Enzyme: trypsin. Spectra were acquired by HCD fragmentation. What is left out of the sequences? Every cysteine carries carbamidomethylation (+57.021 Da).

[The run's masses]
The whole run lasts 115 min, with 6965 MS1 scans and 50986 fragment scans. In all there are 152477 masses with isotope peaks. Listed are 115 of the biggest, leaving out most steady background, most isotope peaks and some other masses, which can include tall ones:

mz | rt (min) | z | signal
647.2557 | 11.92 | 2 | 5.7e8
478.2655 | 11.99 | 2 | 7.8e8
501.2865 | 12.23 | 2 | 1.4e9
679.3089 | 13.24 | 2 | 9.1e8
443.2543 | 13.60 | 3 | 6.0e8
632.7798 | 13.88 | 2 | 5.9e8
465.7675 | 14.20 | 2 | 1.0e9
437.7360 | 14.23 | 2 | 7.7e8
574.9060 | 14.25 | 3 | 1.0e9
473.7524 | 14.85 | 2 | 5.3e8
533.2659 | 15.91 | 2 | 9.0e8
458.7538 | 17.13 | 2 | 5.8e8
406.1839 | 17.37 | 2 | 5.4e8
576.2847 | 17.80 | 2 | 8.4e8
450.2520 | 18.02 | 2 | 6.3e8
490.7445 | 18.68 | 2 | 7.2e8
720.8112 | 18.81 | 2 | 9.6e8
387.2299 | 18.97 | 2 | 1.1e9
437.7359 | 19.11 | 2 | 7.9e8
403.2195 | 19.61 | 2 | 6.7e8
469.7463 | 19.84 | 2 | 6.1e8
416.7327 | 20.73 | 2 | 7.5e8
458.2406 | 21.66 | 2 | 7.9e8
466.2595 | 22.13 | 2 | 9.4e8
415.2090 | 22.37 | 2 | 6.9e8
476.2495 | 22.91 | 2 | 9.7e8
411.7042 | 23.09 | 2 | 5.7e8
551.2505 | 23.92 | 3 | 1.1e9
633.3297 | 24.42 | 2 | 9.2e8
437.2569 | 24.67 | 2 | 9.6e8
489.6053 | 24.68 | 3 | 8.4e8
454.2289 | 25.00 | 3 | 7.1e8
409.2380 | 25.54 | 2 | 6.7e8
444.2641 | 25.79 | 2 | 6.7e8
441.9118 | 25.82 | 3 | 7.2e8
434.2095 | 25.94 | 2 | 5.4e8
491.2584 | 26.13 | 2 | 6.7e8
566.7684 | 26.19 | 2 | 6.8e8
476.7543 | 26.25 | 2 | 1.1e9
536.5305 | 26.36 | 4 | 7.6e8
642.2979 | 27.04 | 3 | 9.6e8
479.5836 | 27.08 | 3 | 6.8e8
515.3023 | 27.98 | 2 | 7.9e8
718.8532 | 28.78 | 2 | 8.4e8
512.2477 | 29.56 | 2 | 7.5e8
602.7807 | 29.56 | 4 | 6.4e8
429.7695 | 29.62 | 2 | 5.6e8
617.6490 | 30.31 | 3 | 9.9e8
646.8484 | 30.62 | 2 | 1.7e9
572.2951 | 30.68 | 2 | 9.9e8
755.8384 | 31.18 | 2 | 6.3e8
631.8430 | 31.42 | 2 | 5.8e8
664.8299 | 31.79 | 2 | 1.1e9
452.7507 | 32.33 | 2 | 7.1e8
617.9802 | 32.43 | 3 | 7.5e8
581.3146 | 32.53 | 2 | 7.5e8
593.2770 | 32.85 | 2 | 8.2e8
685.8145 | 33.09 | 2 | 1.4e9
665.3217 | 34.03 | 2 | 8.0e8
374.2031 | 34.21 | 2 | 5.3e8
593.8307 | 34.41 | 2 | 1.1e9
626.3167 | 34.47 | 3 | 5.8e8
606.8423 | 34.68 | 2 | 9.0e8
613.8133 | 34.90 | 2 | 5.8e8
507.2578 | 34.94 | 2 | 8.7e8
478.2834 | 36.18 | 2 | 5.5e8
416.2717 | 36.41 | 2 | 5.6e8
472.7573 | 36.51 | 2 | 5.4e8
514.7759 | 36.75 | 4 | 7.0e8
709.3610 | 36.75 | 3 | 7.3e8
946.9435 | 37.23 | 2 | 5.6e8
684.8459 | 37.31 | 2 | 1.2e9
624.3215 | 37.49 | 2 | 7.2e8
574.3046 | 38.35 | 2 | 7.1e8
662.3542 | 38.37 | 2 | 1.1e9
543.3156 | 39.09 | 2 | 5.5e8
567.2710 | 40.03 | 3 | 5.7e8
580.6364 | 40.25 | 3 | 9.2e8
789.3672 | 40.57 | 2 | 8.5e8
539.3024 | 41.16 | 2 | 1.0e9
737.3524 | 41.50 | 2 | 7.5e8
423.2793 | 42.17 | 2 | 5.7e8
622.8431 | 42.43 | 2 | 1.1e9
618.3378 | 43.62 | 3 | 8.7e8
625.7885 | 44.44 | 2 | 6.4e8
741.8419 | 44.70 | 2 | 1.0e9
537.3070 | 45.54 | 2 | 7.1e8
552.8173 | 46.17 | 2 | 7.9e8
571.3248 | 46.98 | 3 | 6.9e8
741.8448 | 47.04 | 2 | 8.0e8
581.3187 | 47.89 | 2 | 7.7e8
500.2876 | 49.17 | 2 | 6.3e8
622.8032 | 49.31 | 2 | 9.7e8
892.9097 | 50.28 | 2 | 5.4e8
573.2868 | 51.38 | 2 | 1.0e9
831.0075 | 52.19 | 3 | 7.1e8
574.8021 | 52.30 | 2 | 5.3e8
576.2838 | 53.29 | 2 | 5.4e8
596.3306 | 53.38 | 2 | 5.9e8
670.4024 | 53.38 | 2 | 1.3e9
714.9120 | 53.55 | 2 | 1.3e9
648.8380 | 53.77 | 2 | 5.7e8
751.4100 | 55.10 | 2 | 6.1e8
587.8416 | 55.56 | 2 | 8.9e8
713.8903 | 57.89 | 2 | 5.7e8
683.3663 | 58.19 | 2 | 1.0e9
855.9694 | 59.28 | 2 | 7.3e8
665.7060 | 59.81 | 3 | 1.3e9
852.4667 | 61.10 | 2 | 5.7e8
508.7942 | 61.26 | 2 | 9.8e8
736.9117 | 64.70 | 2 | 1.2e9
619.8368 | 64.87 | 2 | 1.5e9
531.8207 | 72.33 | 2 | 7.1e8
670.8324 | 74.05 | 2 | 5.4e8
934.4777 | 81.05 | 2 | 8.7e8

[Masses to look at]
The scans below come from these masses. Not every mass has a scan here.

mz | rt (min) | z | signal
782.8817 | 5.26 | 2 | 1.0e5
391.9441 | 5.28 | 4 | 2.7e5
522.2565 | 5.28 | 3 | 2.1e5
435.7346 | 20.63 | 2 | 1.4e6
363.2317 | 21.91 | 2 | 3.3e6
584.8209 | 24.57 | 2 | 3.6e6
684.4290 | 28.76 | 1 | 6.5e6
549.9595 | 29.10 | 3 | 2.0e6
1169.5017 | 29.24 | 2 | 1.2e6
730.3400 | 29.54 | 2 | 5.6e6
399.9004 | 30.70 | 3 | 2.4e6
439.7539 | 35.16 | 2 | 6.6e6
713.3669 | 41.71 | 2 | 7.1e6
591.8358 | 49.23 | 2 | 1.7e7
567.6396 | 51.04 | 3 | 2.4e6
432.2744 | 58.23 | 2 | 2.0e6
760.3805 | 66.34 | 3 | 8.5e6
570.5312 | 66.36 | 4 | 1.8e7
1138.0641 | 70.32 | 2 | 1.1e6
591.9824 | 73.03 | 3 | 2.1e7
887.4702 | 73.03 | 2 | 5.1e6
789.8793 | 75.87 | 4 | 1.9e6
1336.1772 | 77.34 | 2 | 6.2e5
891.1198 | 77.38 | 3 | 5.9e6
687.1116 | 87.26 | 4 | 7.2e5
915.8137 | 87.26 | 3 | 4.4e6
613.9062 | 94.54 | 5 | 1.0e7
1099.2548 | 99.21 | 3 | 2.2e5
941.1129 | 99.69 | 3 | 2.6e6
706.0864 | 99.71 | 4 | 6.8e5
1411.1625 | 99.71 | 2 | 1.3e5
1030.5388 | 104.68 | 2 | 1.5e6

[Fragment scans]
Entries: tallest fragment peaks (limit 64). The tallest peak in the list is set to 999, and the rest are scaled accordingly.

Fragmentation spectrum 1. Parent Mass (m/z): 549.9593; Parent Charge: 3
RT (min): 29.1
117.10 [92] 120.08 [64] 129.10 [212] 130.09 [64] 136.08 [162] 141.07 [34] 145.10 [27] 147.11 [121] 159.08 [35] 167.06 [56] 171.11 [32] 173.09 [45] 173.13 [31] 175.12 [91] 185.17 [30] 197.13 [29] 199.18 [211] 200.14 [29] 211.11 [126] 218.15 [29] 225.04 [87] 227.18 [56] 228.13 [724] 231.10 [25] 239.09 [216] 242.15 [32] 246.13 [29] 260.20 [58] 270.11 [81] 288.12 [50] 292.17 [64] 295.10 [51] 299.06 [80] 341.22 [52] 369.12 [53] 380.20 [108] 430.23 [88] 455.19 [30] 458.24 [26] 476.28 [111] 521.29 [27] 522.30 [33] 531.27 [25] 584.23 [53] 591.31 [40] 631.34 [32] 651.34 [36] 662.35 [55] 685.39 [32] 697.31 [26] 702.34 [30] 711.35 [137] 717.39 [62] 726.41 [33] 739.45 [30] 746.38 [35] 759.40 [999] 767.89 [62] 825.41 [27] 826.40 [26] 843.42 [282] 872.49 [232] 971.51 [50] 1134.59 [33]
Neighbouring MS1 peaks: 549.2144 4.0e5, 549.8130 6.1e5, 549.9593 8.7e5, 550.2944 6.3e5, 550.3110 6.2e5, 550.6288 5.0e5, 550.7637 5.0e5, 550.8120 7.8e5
Peptide candidates:
1) ILGTEYKPDNQEIK	99%
Annotation: y1 at 147.11, y2 at 260.20, y5 at 631.34, y7 at 843.42, y8 at 971.51, y9 at 1134.59, y12++ at 711.35, y13++ at 767.89, b2 at 227.18, y1-H2O at 129.10, y1-NH3 at 130.09, y7-H2O at 825.41, y7-NH3 at 826.40, y12-H2O++ at 702.34, a2 at 199.18, internal GTE-H2O at 270.11, internal GTE at 288.12, internal PDNQ at 455.19, internal PDNQE at 584.23, internal PDNQEI at 697.31, imm Y at 136.08

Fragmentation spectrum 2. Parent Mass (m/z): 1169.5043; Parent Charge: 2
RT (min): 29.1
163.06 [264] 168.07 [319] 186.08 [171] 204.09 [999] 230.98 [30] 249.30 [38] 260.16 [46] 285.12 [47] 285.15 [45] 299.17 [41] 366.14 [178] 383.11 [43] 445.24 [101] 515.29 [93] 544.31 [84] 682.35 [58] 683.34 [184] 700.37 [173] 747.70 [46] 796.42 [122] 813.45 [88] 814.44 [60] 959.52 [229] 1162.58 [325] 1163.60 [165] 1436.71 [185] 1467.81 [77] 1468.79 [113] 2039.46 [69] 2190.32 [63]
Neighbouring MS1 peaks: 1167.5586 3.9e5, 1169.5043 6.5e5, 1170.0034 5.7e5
Peptide candidates: no confident match

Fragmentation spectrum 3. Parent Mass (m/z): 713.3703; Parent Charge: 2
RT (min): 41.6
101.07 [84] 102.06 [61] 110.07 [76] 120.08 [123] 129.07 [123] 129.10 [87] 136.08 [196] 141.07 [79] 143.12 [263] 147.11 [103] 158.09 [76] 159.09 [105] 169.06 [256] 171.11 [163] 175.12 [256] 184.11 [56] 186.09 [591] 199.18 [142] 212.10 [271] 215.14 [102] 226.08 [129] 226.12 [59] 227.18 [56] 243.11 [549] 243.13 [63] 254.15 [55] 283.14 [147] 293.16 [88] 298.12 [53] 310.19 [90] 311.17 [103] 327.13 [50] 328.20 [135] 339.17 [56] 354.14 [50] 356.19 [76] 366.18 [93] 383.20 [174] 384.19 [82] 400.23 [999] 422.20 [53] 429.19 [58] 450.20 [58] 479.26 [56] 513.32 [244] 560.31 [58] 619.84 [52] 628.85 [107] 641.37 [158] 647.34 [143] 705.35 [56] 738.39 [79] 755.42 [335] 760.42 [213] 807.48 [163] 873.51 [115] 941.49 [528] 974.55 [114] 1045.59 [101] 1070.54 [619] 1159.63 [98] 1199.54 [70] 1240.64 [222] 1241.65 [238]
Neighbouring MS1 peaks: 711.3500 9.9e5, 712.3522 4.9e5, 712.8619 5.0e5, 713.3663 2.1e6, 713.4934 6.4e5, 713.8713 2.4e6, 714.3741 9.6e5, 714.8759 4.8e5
Peptide candidates:
1) GQGIEWNQLPQR	99%
Annotation: y1 at 175.12, y3 at 400.23, y4 at 513.32, y5 at 641.37, y6 at 755.42, y7 at 941.49, y8 at 1070.54, y10 at 1240.64, b2 at 186.09, b3 at 243.11, b4 at 356.19, y3-NH3 at 383.20, y6-NH3 at 738.39, b2-NH3 at 169.06, b3-NH3 at 226.08, b4-NH3 at 339.17, a2 at 158.09, a4 at 328.20, internal GI-CO at 143.12, internal GI at 171.11, internal IE-CO at 215.14, internal PQ at 226.12, internal IE at 243.13, internal WNQ at 429.19, imm Q at 101.07, imm E at 102.06, imm W at 159.09, y10 M+1 at 1241.65

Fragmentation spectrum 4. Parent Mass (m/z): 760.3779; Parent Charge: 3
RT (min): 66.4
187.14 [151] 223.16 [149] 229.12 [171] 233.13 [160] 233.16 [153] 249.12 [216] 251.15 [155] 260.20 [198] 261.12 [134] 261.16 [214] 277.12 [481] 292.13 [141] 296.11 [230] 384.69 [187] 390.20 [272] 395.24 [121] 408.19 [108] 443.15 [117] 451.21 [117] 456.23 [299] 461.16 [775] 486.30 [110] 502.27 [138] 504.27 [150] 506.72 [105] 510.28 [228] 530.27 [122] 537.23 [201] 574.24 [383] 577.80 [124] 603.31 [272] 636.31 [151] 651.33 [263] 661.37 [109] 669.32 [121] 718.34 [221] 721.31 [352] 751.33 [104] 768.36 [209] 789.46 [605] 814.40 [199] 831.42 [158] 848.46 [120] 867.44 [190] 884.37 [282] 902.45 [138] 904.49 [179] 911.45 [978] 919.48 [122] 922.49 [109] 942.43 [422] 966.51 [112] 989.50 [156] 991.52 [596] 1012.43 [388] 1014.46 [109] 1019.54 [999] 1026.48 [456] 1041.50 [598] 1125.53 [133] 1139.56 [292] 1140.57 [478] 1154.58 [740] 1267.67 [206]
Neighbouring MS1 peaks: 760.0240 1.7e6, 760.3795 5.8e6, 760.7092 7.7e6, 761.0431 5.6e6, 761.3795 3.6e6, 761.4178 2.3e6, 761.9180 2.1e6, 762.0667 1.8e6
Peptide candidates:
1) CYHIFYQIYSDFRPELK	90%
Annotation: y2 at 260.20, y6 at 789.46, y6++ at 395.24, y7 at 904.49, y8 at 991.52, y9 at 1154.58, y9++ at 577.80, y10 at 1267.67, b3 at 461.16, b4 at 574.24, b5 at 721.31, b6 at 884.37, b7 at 1012.43, b7++ at 506.72, b8 at 1125.53, b3-H2O at 443.15, a2 at 296.11, internal FRPE at 530.27

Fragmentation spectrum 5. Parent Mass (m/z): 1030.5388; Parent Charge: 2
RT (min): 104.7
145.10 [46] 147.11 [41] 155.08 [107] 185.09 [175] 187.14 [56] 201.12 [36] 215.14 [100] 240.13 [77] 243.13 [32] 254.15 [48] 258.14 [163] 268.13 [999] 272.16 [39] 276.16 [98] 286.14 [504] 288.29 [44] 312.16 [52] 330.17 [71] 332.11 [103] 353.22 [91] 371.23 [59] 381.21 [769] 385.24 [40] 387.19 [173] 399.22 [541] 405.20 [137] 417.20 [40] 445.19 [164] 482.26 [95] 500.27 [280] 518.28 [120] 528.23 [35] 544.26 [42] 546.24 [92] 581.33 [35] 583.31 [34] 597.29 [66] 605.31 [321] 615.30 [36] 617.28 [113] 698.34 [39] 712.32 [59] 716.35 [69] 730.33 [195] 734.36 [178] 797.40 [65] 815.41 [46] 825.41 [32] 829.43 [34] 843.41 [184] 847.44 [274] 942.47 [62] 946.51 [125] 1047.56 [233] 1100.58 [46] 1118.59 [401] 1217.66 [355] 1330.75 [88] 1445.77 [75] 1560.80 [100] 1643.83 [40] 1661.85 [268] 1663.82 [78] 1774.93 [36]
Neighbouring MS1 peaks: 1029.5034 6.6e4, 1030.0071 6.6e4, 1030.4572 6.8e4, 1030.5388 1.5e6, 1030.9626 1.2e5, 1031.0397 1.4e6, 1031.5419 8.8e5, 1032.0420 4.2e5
Peptide candidates:
1) (ac)-AATITDDIVATVLESIEEK	99%
Annotation: y1 at 147.11, y2 at 276.16, y3 at 405.20, y4 at 518.28, y5 at 605.31, y6 at 734.36, y7 at 847.44, y8 at 946.51, y9 at 1047.56, y10 at 1118.59, y11 at 1217.66, y12 at 1330.75, y13 at 1445.77, y14 at 1560.80, y15 at 1661.85, y16 at 1774.93, b2 at 185.09, b3 at 286.14, b4 at 399.22, b5 at 500.27, b6 at 615.30, b7 at 730.33, b8 at 843.41, b9 at 942.47, y3-H2O at 387.19, y6-H2O at 716.35, y7-H2O at 829.43, y10-H2O at 1100.58, y15-H2O at 1643.83, b3-H2O at 268.13, b4-H2O at 381.21, b5-H2O at 482.26, b6-H2O at 597.29, b7-H2O at 712.32, a3 at 258.14, a4 at 371.23, a8 at 815.41, internal TI-CO at 187.14, internal TV at 201.12, internal TI at 215.14, internal LE at 243.13, internal VAT-H2O at 254.15, internal VAT at 272.16, internal ITD-H2O at 312.16, internal ITD at 330.17, internal TDD at 332.11, internal IVAT at 385.24, internal ITDD at 445.19

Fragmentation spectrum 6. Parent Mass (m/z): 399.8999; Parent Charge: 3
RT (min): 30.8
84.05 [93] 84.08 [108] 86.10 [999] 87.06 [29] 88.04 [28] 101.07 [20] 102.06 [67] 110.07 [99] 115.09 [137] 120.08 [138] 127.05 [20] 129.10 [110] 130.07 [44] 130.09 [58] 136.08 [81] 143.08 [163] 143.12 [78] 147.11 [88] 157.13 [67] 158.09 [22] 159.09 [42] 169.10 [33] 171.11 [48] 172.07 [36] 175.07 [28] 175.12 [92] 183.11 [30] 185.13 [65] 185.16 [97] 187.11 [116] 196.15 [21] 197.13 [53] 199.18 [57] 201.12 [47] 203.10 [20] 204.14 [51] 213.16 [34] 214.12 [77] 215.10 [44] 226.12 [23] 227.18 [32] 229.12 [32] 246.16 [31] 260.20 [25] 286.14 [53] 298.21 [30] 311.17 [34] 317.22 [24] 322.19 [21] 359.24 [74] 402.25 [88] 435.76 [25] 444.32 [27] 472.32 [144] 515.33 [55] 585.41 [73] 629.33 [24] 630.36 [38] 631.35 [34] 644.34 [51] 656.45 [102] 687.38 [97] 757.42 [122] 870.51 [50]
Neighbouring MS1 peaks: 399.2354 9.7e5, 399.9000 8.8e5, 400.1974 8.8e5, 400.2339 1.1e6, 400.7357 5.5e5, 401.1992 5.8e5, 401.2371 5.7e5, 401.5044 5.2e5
Peptide candidates:
1) LDVILDRPEK	99%
Annotation: y1 at 147.11, y3++ at 187.11, y5 at 644.34, y6 at 757.42, y7 at 870.51, y7++ at 435.76, b2 at 229.12, y1-H2O at 129.10, y1-NH3 at 130.09, a2 at 201.12, imm E-H2O at 84.05, imm K-NH3 at 84.08, imm L/I at 86.10, imm D at 88.04, imm E at 102.06
Probable co-eluting peptide: AAALLLAR [z=2] - b2 at 143.08, y1 at 175.12, b3 at 214.12, y2 at 246.16, y3 at 359.24, y4 at 472.32, y5 at 585.41, y6 at 656.45

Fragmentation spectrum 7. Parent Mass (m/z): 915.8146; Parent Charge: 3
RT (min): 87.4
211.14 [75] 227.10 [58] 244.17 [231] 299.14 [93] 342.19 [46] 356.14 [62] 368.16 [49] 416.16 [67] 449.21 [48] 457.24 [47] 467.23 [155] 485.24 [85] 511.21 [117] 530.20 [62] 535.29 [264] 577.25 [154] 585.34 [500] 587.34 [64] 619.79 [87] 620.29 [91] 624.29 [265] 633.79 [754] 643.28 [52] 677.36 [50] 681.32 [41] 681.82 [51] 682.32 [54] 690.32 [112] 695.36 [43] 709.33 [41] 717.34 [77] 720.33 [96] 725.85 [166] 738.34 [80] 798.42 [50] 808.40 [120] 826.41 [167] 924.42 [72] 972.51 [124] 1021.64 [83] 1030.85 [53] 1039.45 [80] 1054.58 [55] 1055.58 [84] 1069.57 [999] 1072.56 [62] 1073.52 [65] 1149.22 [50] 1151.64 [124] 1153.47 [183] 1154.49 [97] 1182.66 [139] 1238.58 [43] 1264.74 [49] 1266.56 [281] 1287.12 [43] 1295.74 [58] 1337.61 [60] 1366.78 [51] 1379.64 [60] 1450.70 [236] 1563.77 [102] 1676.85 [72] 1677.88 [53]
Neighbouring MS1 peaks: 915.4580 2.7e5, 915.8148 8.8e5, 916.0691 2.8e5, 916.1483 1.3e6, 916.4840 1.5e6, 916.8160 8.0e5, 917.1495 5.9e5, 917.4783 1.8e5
Peptide candidates:
1) HCGGVIGGWDNLLAIIPGGSSVPLMPK	99%
Annotation: y2 at 244.17, y5 at 585.34, y10 at 972.51, y11 at 1069.57, y11++ at 535.29, y12 at 1182.66, y13 at 1295.74, y14 at 1366.78, b5 at 511.21, b6 at 624.29, b7 at 681.32, b8 at 738.34, b9 at 924.42, b10 at 1039.45, b11 at 1153.47, b11++ at 577.25, b12 at 1266.56, b12++ at 633.79, b13 at 1379.64, b13++ at 690.32, b14 at 1450.70, b14++ at 725.85, b15 at 1563.77, b16 at 1676.85, b8-H2O at 720.33, b13-NH3++ at 681.82, b14-NH3++ at 717.34, a12 at 1238.58, internal IP at 211.14, internal PGGS at 299.14, internal PLM at 342.19, internal WDN at 416.16, internal PGGSSV at 485.24, b13-NH3++ M+1 at 682.32

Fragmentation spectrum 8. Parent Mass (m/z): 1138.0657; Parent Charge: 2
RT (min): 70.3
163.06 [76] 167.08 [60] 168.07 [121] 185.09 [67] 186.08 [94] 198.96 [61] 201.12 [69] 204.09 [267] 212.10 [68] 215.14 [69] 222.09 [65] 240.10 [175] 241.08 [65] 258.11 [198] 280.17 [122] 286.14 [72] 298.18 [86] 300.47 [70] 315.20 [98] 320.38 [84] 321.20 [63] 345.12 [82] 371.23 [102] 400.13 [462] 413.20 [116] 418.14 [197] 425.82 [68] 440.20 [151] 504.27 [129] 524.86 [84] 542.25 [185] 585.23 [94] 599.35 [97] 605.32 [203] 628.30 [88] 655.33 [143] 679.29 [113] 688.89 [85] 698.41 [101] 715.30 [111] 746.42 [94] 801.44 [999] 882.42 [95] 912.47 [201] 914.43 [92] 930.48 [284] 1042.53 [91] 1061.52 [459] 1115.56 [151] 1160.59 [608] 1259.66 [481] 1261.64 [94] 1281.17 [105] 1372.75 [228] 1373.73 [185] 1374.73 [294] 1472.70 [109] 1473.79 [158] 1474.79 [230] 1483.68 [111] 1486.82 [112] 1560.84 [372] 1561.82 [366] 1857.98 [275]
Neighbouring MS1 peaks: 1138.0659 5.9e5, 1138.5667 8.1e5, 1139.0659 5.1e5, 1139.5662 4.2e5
Peptide candidates:
1) EQCPSLSTLVVMEPVTDELK	99%
Annotation: y4 at 504.27, y5 at 605.32, y7 at 801.44, y8 at 930.48, y9 at 1061.52, y10 at 1160.59, y11 at 1259.66, y12 at 1372.75, y13 at 1473.79, y14 at 1560.84, y17 at 1857.98, b2 at 258.11, b3 at 418.14, b10 at 1115.56, y3-H2O at 371.23, y8-H2O at 912.47, b2-H2O at 240.10, b2-NH3 at 241.08, b3-H2O at 400.13, internal PS-H2O at 167.08, internal PS at 185.09, internal SL at 201.12, internal TL at 215.14, internal PSL-H2O at 280.17, internal PSL at 298.18, internal CPS at 345.12, internal PVTD at 413.20, internal PVTDE at 542.25, internal PSLSTL at 599.35, internal PVTDEL at 655.33, y13 M+1 at 1474.79

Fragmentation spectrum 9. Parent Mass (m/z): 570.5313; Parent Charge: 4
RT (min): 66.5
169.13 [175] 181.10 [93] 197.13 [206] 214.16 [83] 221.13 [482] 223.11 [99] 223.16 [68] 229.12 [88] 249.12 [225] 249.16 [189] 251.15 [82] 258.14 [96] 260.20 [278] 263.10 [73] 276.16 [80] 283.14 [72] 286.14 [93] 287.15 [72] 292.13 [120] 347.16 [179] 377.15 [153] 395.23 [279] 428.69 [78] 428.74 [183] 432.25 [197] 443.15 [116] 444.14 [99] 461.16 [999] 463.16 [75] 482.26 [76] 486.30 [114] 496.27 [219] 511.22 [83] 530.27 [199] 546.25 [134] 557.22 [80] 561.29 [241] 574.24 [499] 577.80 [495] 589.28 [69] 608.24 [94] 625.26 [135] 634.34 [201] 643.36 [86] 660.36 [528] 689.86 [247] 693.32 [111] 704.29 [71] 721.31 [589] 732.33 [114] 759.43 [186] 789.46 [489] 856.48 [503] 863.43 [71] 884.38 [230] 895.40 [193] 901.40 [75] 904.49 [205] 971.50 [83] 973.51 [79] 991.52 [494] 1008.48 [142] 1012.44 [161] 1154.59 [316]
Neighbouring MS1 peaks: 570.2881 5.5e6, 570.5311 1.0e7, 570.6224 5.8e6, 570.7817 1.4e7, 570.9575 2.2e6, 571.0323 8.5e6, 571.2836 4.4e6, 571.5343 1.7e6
Same neutral mass as scan 4, in a different charge state and at about the same time. Shared peaks include that scan's b7, y2, y6, y6++, y7, y8, y9 and y9++.
Peptide candidates:
1) CYHIFYQIYSDFRPELK	99%
Annotation: y2 at 260.20, y4 at 486.30, y6 at 789.46, y6++ at 395.23, y7 at 904.49, y8 at 991.52, y8++ at 496.27, y9 at 1154.59, y9++ at 577.80, y10++ at 634.34, b3 at 461.16, b4 at 574.24, b5 at 721.31, b6 at 884.38, b7 at 1012.44, y8-H2O at 973.51, y11-NH3++ at 689.86, b3-H2O at 443.15, a4 at 546.25, a5 at 693.32, internal HI-CO at 223.16, internal HI at 251.15, internal DF at 263.10, internal YQ at 292.13, internal FRPE at 530.27

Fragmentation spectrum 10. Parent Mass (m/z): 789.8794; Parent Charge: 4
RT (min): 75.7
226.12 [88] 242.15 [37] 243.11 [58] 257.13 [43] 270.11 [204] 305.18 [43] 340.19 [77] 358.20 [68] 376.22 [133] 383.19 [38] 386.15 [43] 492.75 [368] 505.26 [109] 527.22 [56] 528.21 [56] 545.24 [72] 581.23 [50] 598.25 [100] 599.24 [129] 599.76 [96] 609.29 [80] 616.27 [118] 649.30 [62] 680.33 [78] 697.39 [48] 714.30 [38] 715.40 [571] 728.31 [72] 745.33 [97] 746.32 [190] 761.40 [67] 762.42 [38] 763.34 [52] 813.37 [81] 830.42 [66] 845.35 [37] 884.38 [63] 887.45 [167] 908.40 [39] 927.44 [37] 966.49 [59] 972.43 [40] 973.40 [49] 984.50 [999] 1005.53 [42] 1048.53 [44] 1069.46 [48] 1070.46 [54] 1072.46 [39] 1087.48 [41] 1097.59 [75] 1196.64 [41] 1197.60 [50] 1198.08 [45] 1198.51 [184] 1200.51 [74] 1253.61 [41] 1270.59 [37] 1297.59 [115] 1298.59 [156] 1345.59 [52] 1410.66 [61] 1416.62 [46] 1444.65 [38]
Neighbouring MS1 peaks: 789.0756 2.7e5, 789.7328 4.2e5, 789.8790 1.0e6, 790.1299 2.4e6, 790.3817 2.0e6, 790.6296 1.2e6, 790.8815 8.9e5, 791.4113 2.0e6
Peptide candidates:
1) SNTGGQAFPQCVFDHWQVLPGDPLEAGTK	90%
Annotation: y3 at 305.18, y4 at 376.22, y5 at 505.26, y7 at 715.40, y7++ at 358.20, y8 at 830.42, y9 at 887.45, y10 at 984.50, y10++ at 492.75, y11 at 1097.59, b6 at 545.24, b7 at 616.27, b8 at 763.34, y7-H2O at 697.39, y10-H2O at 966.49, b6-H2O at 527.22, b6-NH3 at 528.21, b7-H2O at 598.25, b7-NH3 at 599.24, b8-H2O at 745.33, b8-NH3 at 746.32, internal PQ at 226.12, internal GGQ at 243.11, internal GQA at 257.13, internal PGD at 270.11, internal PLE at 340.19, internal LPGD at 383.19, internal PQC at 386.15, internal PGDPLE at 609.29

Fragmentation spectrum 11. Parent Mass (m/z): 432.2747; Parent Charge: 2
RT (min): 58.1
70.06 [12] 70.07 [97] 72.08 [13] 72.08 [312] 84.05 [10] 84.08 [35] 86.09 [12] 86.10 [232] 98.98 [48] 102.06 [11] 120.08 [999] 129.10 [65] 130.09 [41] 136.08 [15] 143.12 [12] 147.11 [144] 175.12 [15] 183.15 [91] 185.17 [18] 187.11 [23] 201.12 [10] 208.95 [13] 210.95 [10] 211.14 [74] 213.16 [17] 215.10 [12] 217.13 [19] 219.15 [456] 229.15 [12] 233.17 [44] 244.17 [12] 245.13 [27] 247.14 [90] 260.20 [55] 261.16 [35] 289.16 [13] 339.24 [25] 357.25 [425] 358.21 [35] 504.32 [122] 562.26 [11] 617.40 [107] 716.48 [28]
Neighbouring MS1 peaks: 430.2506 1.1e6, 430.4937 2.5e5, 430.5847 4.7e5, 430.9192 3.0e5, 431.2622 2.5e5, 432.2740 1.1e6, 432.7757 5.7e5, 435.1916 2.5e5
Peptide candidates:
1) FVIFPLK	99%
Annotation: y1 at 147.11, y2 at 260.20, y3 at 357.25, y4 at 504.32, y5 at 617.40, y6 at 716.48, b2 at 247.14, y1-H2O at 129.10, y1-NH3 at 130.09, y3-H2O at 339.24, a2 at 219.15, internal PL-CO at 183.15, internal VI-CO at 185.17, internal PL at 211.14, internal VI at 213.16, internal FP-CO at 217.13, internal IF-CO at 233.17, internal FP at 245.13, internal IF at 261.16, internal IFP at 358.21, imm P at 70.07, imm V at 72.08, imm K-NH3 at 84.08, imm L/I at 86.10, imm F at 120.08

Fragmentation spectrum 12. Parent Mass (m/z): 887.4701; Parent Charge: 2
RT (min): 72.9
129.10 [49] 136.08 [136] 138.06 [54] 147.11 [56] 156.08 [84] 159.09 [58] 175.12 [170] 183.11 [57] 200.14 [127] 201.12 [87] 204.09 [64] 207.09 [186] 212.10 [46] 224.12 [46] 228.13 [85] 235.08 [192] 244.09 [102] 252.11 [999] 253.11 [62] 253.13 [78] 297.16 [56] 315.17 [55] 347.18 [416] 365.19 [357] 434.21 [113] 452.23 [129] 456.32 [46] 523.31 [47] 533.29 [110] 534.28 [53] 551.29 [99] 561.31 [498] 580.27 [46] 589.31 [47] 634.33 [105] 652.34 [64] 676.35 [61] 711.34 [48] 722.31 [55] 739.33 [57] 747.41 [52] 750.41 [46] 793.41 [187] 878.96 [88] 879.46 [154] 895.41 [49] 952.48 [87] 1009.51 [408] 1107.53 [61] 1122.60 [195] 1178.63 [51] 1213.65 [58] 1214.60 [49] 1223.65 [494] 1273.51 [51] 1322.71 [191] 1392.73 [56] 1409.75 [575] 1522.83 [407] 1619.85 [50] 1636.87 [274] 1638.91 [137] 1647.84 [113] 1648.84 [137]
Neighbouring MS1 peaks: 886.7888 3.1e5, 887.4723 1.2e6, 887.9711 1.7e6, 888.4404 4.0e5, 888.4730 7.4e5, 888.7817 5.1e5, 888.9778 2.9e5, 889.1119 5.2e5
Peptide candidates:
1) HNISVTLGYLDSWLR	99%
Annotation: y1 at 175.12, y4 at 561.31, y5 at 676.35, y7 at 952.48, y8 at 1009.51, y9 at 1122.60, y10 at 1223.65, y11 at 1322.71, y12 at 1409.75, y13 at 1522.83, y14 at 1636.87, b2 at 252.11, b3 at 365.19, b4 at 452.23, b5 at 551.29, b6 at 652.34, y12-NH3 at 1392.73, y14-NH3 at 1619.85, b2-NH3 at 235.08, b3-H2O at 347.18, b4-H2O at 434.21, b5-H2O at 533.29, b6-H2O at 634.33, b7-H2O at 747.41, a2 at 224.12, precursor-NH3++ at 878.96, internal IS-H2O at 183.11, internal NI-CO at 200.14, internal IS at 201.12, internal NI at 228.13, internal NIS-H2O at 297.16, internal NIS at 315.17, imm Y at 136.08, imm W at 159.09, precursor-NH3++ M+1 at 879.46

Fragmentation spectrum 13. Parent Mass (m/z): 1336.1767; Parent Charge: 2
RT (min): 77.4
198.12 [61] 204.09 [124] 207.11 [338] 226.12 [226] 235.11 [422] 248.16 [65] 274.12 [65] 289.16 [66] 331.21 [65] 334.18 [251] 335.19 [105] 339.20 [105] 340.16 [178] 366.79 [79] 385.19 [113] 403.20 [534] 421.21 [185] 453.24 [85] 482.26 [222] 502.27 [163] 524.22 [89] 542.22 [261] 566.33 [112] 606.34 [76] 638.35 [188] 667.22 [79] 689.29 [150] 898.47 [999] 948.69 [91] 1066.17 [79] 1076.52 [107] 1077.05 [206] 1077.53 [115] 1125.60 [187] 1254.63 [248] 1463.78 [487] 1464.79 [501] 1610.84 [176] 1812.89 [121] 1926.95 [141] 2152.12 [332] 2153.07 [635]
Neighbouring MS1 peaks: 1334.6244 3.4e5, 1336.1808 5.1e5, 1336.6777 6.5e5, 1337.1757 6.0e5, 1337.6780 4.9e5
Peptide candidates:
1) SFVSVPQNSDFPIQNLPYGVFSTK	99%
Annotation: y2 at 248.16, y3 at 335.19, y4 at 482.26, y6 at 638.35, y8 at 898.47, y10 at 1125.60, y13 at 1463.78, y14 at 1610.84, y16 at 1812.89, y17 at 1926.95, y19++ at 1076.52, b2 at 235.11, b3 at 334.18, b4 at 421.21, b4-H2O at 403.20, b5-H2O at 502.27, a2 at 207.11, internal PQ-CO at 198.12, internal PQ at 226.12, internal PIQ at 339.20, internal PQN at 340.16, internal PIQN at 453.24, internal PQNSD at 542.22, internal PIQNL at 566.33, internal PQNSDF at 689.29, y13 M+1 at 1464.79

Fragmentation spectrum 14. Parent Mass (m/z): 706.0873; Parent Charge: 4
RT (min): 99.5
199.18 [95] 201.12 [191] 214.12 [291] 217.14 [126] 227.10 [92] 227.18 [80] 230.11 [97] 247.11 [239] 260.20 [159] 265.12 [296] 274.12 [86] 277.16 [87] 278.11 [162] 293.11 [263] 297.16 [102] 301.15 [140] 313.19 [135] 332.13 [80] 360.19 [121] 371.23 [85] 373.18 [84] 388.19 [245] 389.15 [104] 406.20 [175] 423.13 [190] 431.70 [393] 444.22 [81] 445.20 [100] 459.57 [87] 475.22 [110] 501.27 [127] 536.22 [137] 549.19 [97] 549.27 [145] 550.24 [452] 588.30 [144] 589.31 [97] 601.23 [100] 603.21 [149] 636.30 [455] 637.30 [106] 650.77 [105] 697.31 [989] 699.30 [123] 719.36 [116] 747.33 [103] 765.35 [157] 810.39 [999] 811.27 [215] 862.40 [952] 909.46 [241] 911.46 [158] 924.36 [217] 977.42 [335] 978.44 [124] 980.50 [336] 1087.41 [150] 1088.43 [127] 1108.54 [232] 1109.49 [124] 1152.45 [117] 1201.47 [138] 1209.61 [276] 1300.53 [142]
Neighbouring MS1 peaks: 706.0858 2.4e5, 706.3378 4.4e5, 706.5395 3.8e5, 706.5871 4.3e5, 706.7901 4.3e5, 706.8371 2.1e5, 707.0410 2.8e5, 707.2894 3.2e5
Peptide candidates:
1) FDCLCDLYNVVNVTQAVIFCNTR	99%
Annotation: y4 at 550.24, y5 at 697.31, y6 at 810.39, y7 at 909.46, y8 at 980.50, y9 at 1108.54, y10 at 1209.61, b3 at 423.13, b4 at 536.22, b6 at 811.27, b7 at 924.36, b8 at 1087.41, b9 at 1201.47, b10 at 1300.53, y3-NH3 at 373.18, internal TQA at 301.15, internal NVV at 313.19, internal DCL at 389.15

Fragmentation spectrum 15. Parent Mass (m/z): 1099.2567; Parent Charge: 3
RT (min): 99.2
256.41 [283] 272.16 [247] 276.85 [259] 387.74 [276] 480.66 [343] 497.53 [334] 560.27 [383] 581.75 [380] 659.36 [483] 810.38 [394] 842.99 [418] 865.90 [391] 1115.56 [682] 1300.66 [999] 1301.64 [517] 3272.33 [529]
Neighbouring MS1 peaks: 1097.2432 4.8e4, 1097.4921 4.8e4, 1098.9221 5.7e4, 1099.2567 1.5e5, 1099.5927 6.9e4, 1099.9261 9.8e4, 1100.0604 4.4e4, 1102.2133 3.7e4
Peptide candidates:
1) VWNSELVETLELQNLLINANQTIVAAENR selected as M+1	45%
2) VWN(deam)SELVETLELQNLLINANQTIVAAENR	5%
Annotation, taking the likeliest candidate: y5 at 560.27, y6 at 659.36, b11 at 1300.66

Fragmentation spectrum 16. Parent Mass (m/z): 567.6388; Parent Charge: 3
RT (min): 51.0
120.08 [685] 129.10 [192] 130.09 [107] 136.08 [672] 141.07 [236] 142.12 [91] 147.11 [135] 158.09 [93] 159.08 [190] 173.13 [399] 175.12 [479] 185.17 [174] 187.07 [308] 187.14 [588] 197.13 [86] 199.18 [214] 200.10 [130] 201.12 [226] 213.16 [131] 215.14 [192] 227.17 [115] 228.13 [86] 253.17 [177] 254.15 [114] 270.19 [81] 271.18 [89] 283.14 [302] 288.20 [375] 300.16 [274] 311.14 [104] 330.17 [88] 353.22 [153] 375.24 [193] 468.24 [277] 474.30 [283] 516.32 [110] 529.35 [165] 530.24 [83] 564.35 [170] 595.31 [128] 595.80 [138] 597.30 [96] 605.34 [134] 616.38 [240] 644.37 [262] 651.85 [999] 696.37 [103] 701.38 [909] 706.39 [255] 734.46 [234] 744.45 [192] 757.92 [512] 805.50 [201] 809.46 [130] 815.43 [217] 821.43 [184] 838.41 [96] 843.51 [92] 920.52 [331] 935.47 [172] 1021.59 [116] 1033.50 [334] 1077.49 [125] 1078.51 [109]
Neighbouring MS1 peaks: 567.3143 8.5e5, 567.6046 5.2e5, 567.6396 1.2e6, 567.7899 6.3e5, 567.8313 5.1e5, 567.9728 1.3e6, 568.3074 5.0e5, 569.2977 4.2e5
Peptide candidates:
1) ADLVLRPDDTMVSLR	99%
Annotation: y1 at 175.12, y2 at 288.20, y3 at 375.24, y4 at 474.30, y5 at 605.34, y6 at 706.39, y7 at 821.43, y9 at 1033.50, y10++ at 595.31, y11++ at 651.85, y12++ at 701.38, y13++ at 757.92, y14++ at 815.43, b2 at 187.07, b3 at 300.16, y1-NH3 at 158.09, y2-H2O at 270.19, y2-NH3 at 271.18, a2 at 159.08, internal SL-CO at 173.13, internal LV-CO at 185.17, internal SL at 201.12, internal LV at 213.16

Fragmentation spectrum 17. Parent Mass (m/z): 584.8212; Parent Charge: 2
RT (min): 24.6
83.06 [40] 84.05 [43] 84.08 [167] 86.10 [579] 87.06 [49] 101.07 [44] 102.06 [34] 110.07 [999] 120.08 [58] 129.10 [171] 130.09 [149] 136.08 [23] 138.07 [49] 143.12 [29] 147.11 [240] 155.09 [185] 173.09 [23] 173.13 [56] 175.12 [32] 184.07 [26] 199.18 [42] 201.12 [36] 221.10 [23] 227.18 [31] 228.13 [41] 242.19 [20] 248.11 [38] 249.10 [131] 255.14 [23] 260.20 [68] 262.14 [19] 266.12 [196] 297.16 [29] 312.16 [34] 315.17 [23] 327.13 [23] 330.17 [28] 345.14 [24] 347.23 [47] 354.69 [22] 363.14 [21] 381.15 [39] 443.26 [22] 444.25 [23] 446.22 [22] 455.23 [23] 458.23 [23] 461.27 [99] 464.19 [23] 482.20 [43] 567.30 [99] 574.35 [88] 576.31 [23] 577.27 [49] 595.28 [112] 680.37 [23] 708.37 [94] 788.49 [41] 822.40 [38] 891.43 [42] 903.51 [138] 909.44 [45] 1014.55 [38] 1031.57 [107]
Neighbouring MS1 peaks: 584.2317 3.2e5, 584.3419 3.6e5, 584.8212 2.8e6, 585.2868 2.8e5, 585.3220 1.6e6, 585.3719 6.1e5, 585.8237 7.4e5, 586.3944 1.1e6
Peptide candidates:
1) HQDTIINSLK	99%
Annotation: y1 at 147.11, y2 at 260.20, y3 at 347.23, y4 at 461.27, y5 at 574.35, y7 at 788.49, y8 at 903.51, y9 at 1031.57, b2 at 266.12, b3 at 381.15, b4 at 482.20, b5 at 595.28, b6 at 708.37, b6++ at 354.69, b7 at 822.40, b8 at 909.44, b8++ at 455.23, y1-H2O at 129.10, y1-NH3 at 130.09, y2-H2O at 242.19, y4-H2O at 443.26, y4-NH3 at 444.25, y9-NH3 at 1014.55, b2-H2O at 248.11, b2-NH3 at 249.10, b3-H2O at 363.14, b4-H2O at 464.19, b5-H2O at 577.27, b8-H2O at 891.43, b8-H2O++ at 446.22, a6 at 680.37, precursor-NH3++ at 576.31, internal SL-CO at 173.13, internal II-CO at 199.18, internal SL at 201.12, internal II at 227.18, internal IN at 228.13, internal INS-H2O at 297.16, internal DTI-H2O at 312.16, internal INS at 315.17, internal QDT-H2O at 327.13, internal DTI at 330.17, internal QDT at 345.14, internal QDTI at 458.23, imm Q-NH3 at 84.05, imm K-NH3 at 84.08, imm L/I at 86.10, imm N at 87.06, imm Q at 101.07, imm H at 110.07

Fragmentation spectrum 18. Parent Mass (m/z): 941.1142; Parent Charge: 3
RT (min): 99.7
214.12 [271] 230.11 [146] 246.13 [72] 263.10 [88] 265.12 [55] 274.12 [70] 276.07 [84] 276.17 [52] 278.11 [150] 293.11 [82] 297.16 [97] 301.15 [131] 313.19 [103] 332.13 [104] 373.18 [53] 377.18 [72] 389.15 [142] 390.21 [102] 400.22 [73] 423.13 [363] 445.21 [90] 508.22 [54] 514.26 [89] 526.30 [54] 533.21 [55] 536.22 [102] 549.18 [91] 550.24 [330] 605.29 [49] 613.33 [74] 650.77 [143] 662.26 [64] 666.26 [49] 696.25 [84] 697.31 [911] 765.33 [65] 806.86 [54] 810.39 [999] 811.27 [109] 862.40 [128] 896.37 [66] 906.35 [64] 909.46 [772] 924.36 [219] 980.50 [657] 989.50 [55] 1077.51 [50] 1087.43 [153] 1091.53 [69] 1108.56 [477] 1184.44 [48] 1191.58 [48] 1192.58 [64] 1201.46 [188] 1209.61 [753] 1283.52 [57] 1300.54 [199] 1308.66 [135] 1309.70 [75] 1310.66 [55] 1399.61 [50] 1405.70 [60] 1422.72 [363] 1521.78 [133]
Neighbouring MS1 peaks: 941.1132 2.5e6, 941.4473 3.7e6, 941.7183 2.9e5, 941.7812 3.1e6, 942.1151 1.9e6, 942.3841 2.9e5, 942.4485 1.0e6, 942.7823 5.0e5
Same neutral mass as scan 14, at another charge and at about the same time. Recurring here: that scan's b10, y4, y5, y6, y7, y8, y9 and y10.
Peptide candidates:
1) FDCLCDLYNVVNVTQAVIFCNTR	99%
Annotation: y2 at 276.17, y3 at 390.21, y4 at 550.24, y5 at 697.31, y6 at 810.39, y7 at 909.46, y8 at 980.50, y9 at 1108.56, y10 at 1209.61, y11 at 1308.66, y12 at 1422.72, y13 at 1521.78, b2 at 263.10, b3 at 423.13, b4 at 536.22, b5 at 696.25, b6 at 811.27, b7 at 924.36, b8 at 1087.43, b9 at 1201.46, b10 at 1300.54, b11 at 1399.61, y3-NH3 at 373.18, y4-NH3 at 533.21, y9-NH3 at 1091.53, y10-NH3 at 1192.58, y12-NH3 at 1405.70, b7-H2O at 906.35, b9-NH3 at 1184.44, b10-NH3 at 1283.52, a4 at 508.22, internal NV at 214.12, internal TQ at 230.11, internal CL-CO at 246.13, internal CL at 274.12, internal DC at 276.07, internal YN at 278.11, internal TQA at 301.15, internal NVV at 313.19, internal YNV at 377.18, internal DCL at 389.15, internal VTQA at 400.22, internal DCLC at 549.18

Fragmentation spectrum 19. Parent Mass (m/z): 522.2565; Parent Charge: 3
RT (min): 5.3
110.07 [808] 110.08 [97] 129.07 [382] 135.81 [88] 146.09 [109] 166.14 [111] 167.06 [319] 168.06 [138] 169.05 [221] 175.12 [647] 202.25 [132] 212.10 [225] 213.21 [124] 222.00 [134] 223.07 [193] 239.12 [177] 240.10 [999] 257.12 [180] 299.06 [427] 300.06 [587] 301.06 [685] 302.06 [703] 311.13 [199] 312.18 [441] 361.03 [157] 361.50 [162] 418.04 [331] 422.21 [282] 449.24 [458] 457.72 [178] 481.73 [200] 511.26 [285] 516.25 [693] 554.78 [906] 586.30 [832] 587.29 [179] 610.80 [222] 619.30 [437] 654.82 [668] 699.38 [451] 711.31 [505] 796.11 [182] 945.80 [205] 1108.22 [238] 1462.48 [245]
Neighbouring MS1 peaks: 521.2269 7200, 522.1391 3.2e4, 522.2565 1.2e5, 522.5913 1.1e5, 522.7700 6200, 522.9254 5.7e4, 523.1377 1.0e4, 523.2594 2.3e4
Peptide candidates:
1) QQAESGQHIHHHR	99%
Annotation: y1 at 175.12, y2 at 312.18, y3 at 449.24, y4 at 586.30, y5 at 699.38, y8++ at 511.26, y9++ at 554.78, y10++ at 619.30, y11++ at 654.82, b2 at 257.12, b2-H2O at 239.12, b2-NH3 at 240.10, b3-NH3 at 311.13, precursor-H2O+++ at 516.25, imm H at 110.07

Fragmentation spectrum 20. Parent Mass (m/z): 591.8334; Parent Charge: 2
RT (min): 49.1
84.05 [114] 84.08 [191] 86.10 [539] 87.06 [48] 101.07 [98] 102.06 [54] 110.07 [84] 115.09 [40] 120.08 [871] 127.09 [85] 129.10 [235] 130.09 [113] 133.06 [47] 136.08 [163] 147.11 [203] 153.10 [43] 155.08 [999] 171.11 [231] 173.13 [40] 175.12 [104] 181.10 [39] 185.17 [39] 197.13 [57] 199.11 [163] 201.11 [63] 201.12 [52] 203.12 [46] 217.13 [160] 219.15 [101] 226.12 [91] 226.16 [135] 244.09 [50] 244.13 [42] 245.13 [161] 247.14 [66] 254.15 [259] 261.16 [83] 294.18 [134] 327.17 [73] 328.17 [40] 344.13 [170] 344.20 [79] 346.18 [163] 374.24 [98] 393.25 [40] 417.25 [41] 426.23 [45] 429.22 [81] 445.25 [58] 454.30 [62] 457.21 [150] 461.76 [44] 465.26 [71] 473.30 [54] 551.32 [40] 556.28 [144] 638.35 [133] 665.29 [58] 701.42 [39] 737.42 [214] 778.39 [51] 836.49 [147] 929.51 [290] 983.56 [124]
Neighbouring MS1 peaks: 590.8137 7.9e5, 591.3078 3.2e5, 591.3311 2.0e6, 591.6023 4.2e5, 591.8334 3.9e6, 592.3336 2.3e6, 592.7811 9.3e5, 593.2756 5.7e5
Peptide candidates:
1) PGVPMDIVLNK	98%
Annotation: y1 at 147.11, y2 at 261.16, y3 at 374.24, y4 at 473.30, y6 at 701.42, y8 at 929.51, y8++ at 465.26, b2 at 155.08, b3 at 254.15, y1-H2O at 129.10, y1-NH3 at 130.09, y2-NH3 at 244.13, a2 at 127.09, a3 at 226.16, internal PMD at 344.13, internal PMDI at 457.21, internal PMDIV at 556.28, imm K-NH3 at 84.08, imm L/I at 86.10, imm N at 87.06
Probable co-eluting peptide: TPFVVSGTVFK [z=2] - b2 at 199.11, y2 at 294.18, b3 at 346.18, y3 at 393.25, b4 at 445.25, y5 at 551.32, y6 at 638.35, y7 at 737.42, y8 at 836.49, y9 at 983.56

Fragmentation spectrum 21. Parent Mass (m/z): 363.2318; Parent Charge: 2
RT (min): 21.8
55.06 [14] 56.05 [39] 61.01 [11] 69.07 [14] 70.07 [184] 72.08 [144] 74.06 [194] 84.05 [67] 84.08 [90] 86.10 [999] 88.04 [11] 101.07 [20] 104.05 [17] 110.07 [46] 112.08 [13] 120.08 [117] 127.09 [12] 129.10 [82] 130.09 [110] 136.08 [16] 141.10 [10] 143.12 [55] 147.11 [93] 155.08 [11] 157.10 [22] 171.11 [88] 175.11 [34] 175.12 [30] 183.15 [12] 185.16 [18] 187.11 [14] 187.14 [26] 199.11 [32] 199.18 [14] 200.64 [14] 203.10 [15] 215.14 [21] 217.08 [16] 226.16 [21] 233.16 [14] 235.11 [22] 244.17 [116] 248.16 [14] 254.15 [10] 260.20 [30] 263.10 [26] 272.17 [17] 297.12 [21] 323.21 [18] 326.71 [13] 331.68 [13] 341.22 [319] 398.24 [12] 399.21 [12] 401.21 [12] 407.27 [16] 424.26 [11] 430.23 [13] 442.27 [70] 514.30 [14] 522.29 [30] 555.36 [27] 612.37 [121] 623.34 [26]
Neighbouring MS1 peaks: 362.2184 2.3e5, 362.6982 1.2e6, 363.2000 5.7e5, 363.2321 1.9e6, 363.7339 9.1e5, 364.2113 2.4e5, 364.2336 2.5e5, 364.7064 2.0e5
Peptide candidates:
1) LGITPPK	99%
Annotation: y1 at 147.11, y2 at 244.17, y3 at 341.22, y4 at 442.27, y6 at 612.37, b2 at 171.11, y1-H2O at 129.10, y1-NH3 at 130.09, y2-H2O at 226.16, y3-H2O at 323.21, y4-H2O at 424.26, a2 at 143.12, internal IT-CO at 187.14, internal TP at 199.11, internal IT at 215.14, imm P at 70.07, imm T at 74.06, imm K-NH3 at 84.08, imm L/I at 86.10

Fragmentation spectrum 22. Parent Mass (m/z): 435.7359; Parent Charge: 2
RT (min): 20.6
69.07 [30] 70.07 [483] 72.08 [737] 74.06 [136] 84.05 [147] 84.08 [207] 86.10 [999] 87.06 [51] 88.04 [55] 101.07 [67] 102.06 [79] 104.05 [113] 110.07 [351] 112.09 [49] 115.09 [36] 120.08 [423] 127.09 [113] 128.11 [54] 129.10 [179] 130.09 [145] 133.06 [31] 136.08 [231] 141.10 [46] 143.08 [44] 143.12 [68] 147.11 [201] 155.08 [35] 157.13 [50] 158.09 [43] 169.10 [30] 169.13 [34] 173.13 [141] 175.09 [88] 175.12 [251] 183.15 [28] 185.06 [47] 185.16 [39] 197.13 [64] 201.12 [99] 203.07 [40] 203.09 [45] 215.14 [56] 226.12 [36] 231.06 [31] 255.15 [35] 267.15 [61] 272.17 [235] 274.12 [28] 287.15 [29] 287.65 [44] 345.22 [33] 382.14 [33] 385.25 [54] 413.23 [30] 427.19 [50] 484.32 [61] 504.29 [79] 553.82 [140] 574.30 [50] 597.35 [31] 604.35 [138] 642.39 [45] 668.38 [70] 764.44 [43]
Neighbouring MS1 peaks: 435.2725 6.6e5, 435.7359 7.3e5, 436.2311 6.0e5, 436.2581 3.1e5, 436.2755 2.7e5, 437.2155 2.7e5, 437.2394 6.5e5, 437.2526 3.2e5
Peptide candidates: unknown

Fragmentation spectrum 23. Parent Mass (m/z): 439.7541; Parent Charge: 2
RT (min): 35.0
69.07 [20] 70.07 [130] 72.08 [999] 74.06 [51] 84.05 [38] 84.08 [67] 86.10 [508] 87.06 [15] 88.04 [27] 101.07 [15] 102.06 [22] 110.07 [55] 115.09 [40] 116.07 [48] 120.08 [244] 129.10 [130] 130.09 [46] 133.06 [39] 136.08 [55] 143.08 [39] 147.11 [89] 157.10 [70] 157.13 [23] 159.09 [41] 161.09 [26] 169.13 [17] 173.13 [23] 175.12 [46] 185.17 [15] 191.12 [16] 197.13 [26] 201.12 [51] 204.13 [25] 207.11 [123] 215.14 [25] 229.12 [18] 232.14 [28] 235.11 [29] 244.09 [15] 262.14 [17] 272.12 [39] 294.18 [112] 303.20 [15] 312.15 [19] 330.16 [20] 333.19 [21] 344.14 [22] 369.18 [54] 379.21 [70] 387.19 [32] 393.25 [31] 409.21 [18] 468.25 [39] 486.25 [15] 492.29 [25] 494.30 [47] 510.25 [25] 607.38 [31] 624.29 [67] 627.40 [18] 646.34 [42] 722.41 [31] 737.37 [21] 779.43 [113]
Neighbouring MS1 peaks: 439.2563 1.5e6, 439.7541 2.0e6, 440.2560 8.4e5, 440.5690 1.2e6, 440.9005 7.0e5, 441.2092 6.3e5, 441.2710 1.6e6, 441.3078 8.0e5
Peptide candidates:
1) VGDITVFK	99%
Annotation: y1 at 147.11, y2 at 294.18, y3 at 393.25, y4 at 494.30, y5 at 607.38, y6 at 722.41, y7 at 779.43, b2 at 157.10, b3 at 272.12, b5 at 486.25, y1-NH3 at 130.09, b5-H2O at 468.25, a2 at 129.10, internal TV-CO at 173.13, internal IT-H2O at 197.13, internal TV at 201.12, internal IT at 215.14, internal DI at 229.12, internal DIT-H2O at 312.15, internal DIT at 330.16, internal GDIT at 387.19, imm V at 72.08, imm T at 74.06, imm K-NH3 at 84.08, imm L/I at 86.10, imm D at 88.04, imm F at 120.08

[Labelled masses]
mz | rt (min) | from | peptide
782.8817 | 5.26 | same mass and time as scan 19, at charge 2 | QQAESGQHIHHHR
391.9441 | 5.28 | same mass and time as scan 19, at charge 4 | QQAESGQHIHHHR
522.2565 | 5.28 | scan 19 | QQAESGQHIHHHR
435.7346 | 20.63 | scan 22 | unassigned
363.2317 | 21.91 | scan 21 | LGITPPK
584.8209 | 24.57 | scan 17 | HQDTIINSLK
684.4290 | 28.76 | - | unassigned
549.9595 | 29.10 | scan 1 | ILGTEYKPDNQEIK
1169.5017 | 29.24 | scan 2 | unassigned
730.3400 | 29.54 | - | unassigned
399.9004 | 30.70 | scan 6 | LDVILDRPEK
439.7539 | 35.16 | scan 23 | VGDITVFK
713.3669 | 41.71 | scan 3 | GQGIEWNQLPQR
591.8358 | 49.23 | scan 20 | PGVPMDIVLNK
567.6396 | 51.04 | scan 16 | ADLVLRPDDTMVSLR
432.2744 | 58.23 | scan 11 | FVIFPLK
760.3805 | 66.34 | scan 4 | CYHIFYQIYSDFRPELK
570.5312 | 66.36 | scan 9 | CYHIFYQIYSDFRPELK
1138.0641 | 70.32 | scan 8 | EQCPSLSTLVVMEPVTDELK
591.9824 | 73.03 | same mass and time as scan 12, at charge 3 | HNISVTLGYLDSWLR
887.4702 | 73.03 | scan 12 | HNISVTLGYLDSWLR
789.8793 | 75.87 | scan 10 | SNTGGQAFPQCVFDHWQVLPGDPLEAGTK
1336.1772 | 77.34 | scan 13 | SFVSVPQNSDFPIQNLPYGVFSTK
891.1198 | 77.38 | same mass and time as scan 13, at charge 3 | SFVSVPQNSDFPIQNLPYGVFSTK
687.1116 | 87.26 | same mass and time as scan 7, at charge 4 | HCGGVIGGWDNLLAIIPGGSSVPLMPK
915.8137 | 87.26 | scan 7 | HCGGVIGGWDNLLAIIPGGSSVPLMPK
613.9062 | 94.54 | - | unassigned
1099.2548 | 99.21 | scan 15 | VWNSELVETLELQNLLINANQTIVAAENR selected as M+1 (only a guess)
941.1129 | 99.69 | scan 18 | FDCLCDLYNVVNVTQAVIFCNTR
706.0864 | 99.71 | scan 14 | FDCLCDLYNVVNVTQAVIFCNTR
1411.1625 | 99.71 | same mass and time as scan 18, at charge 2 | FDCLCDLYNVVNVTQAVIFCNTR
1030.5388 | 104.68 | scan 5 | (ac)-AATITDDIVATVLESIEEK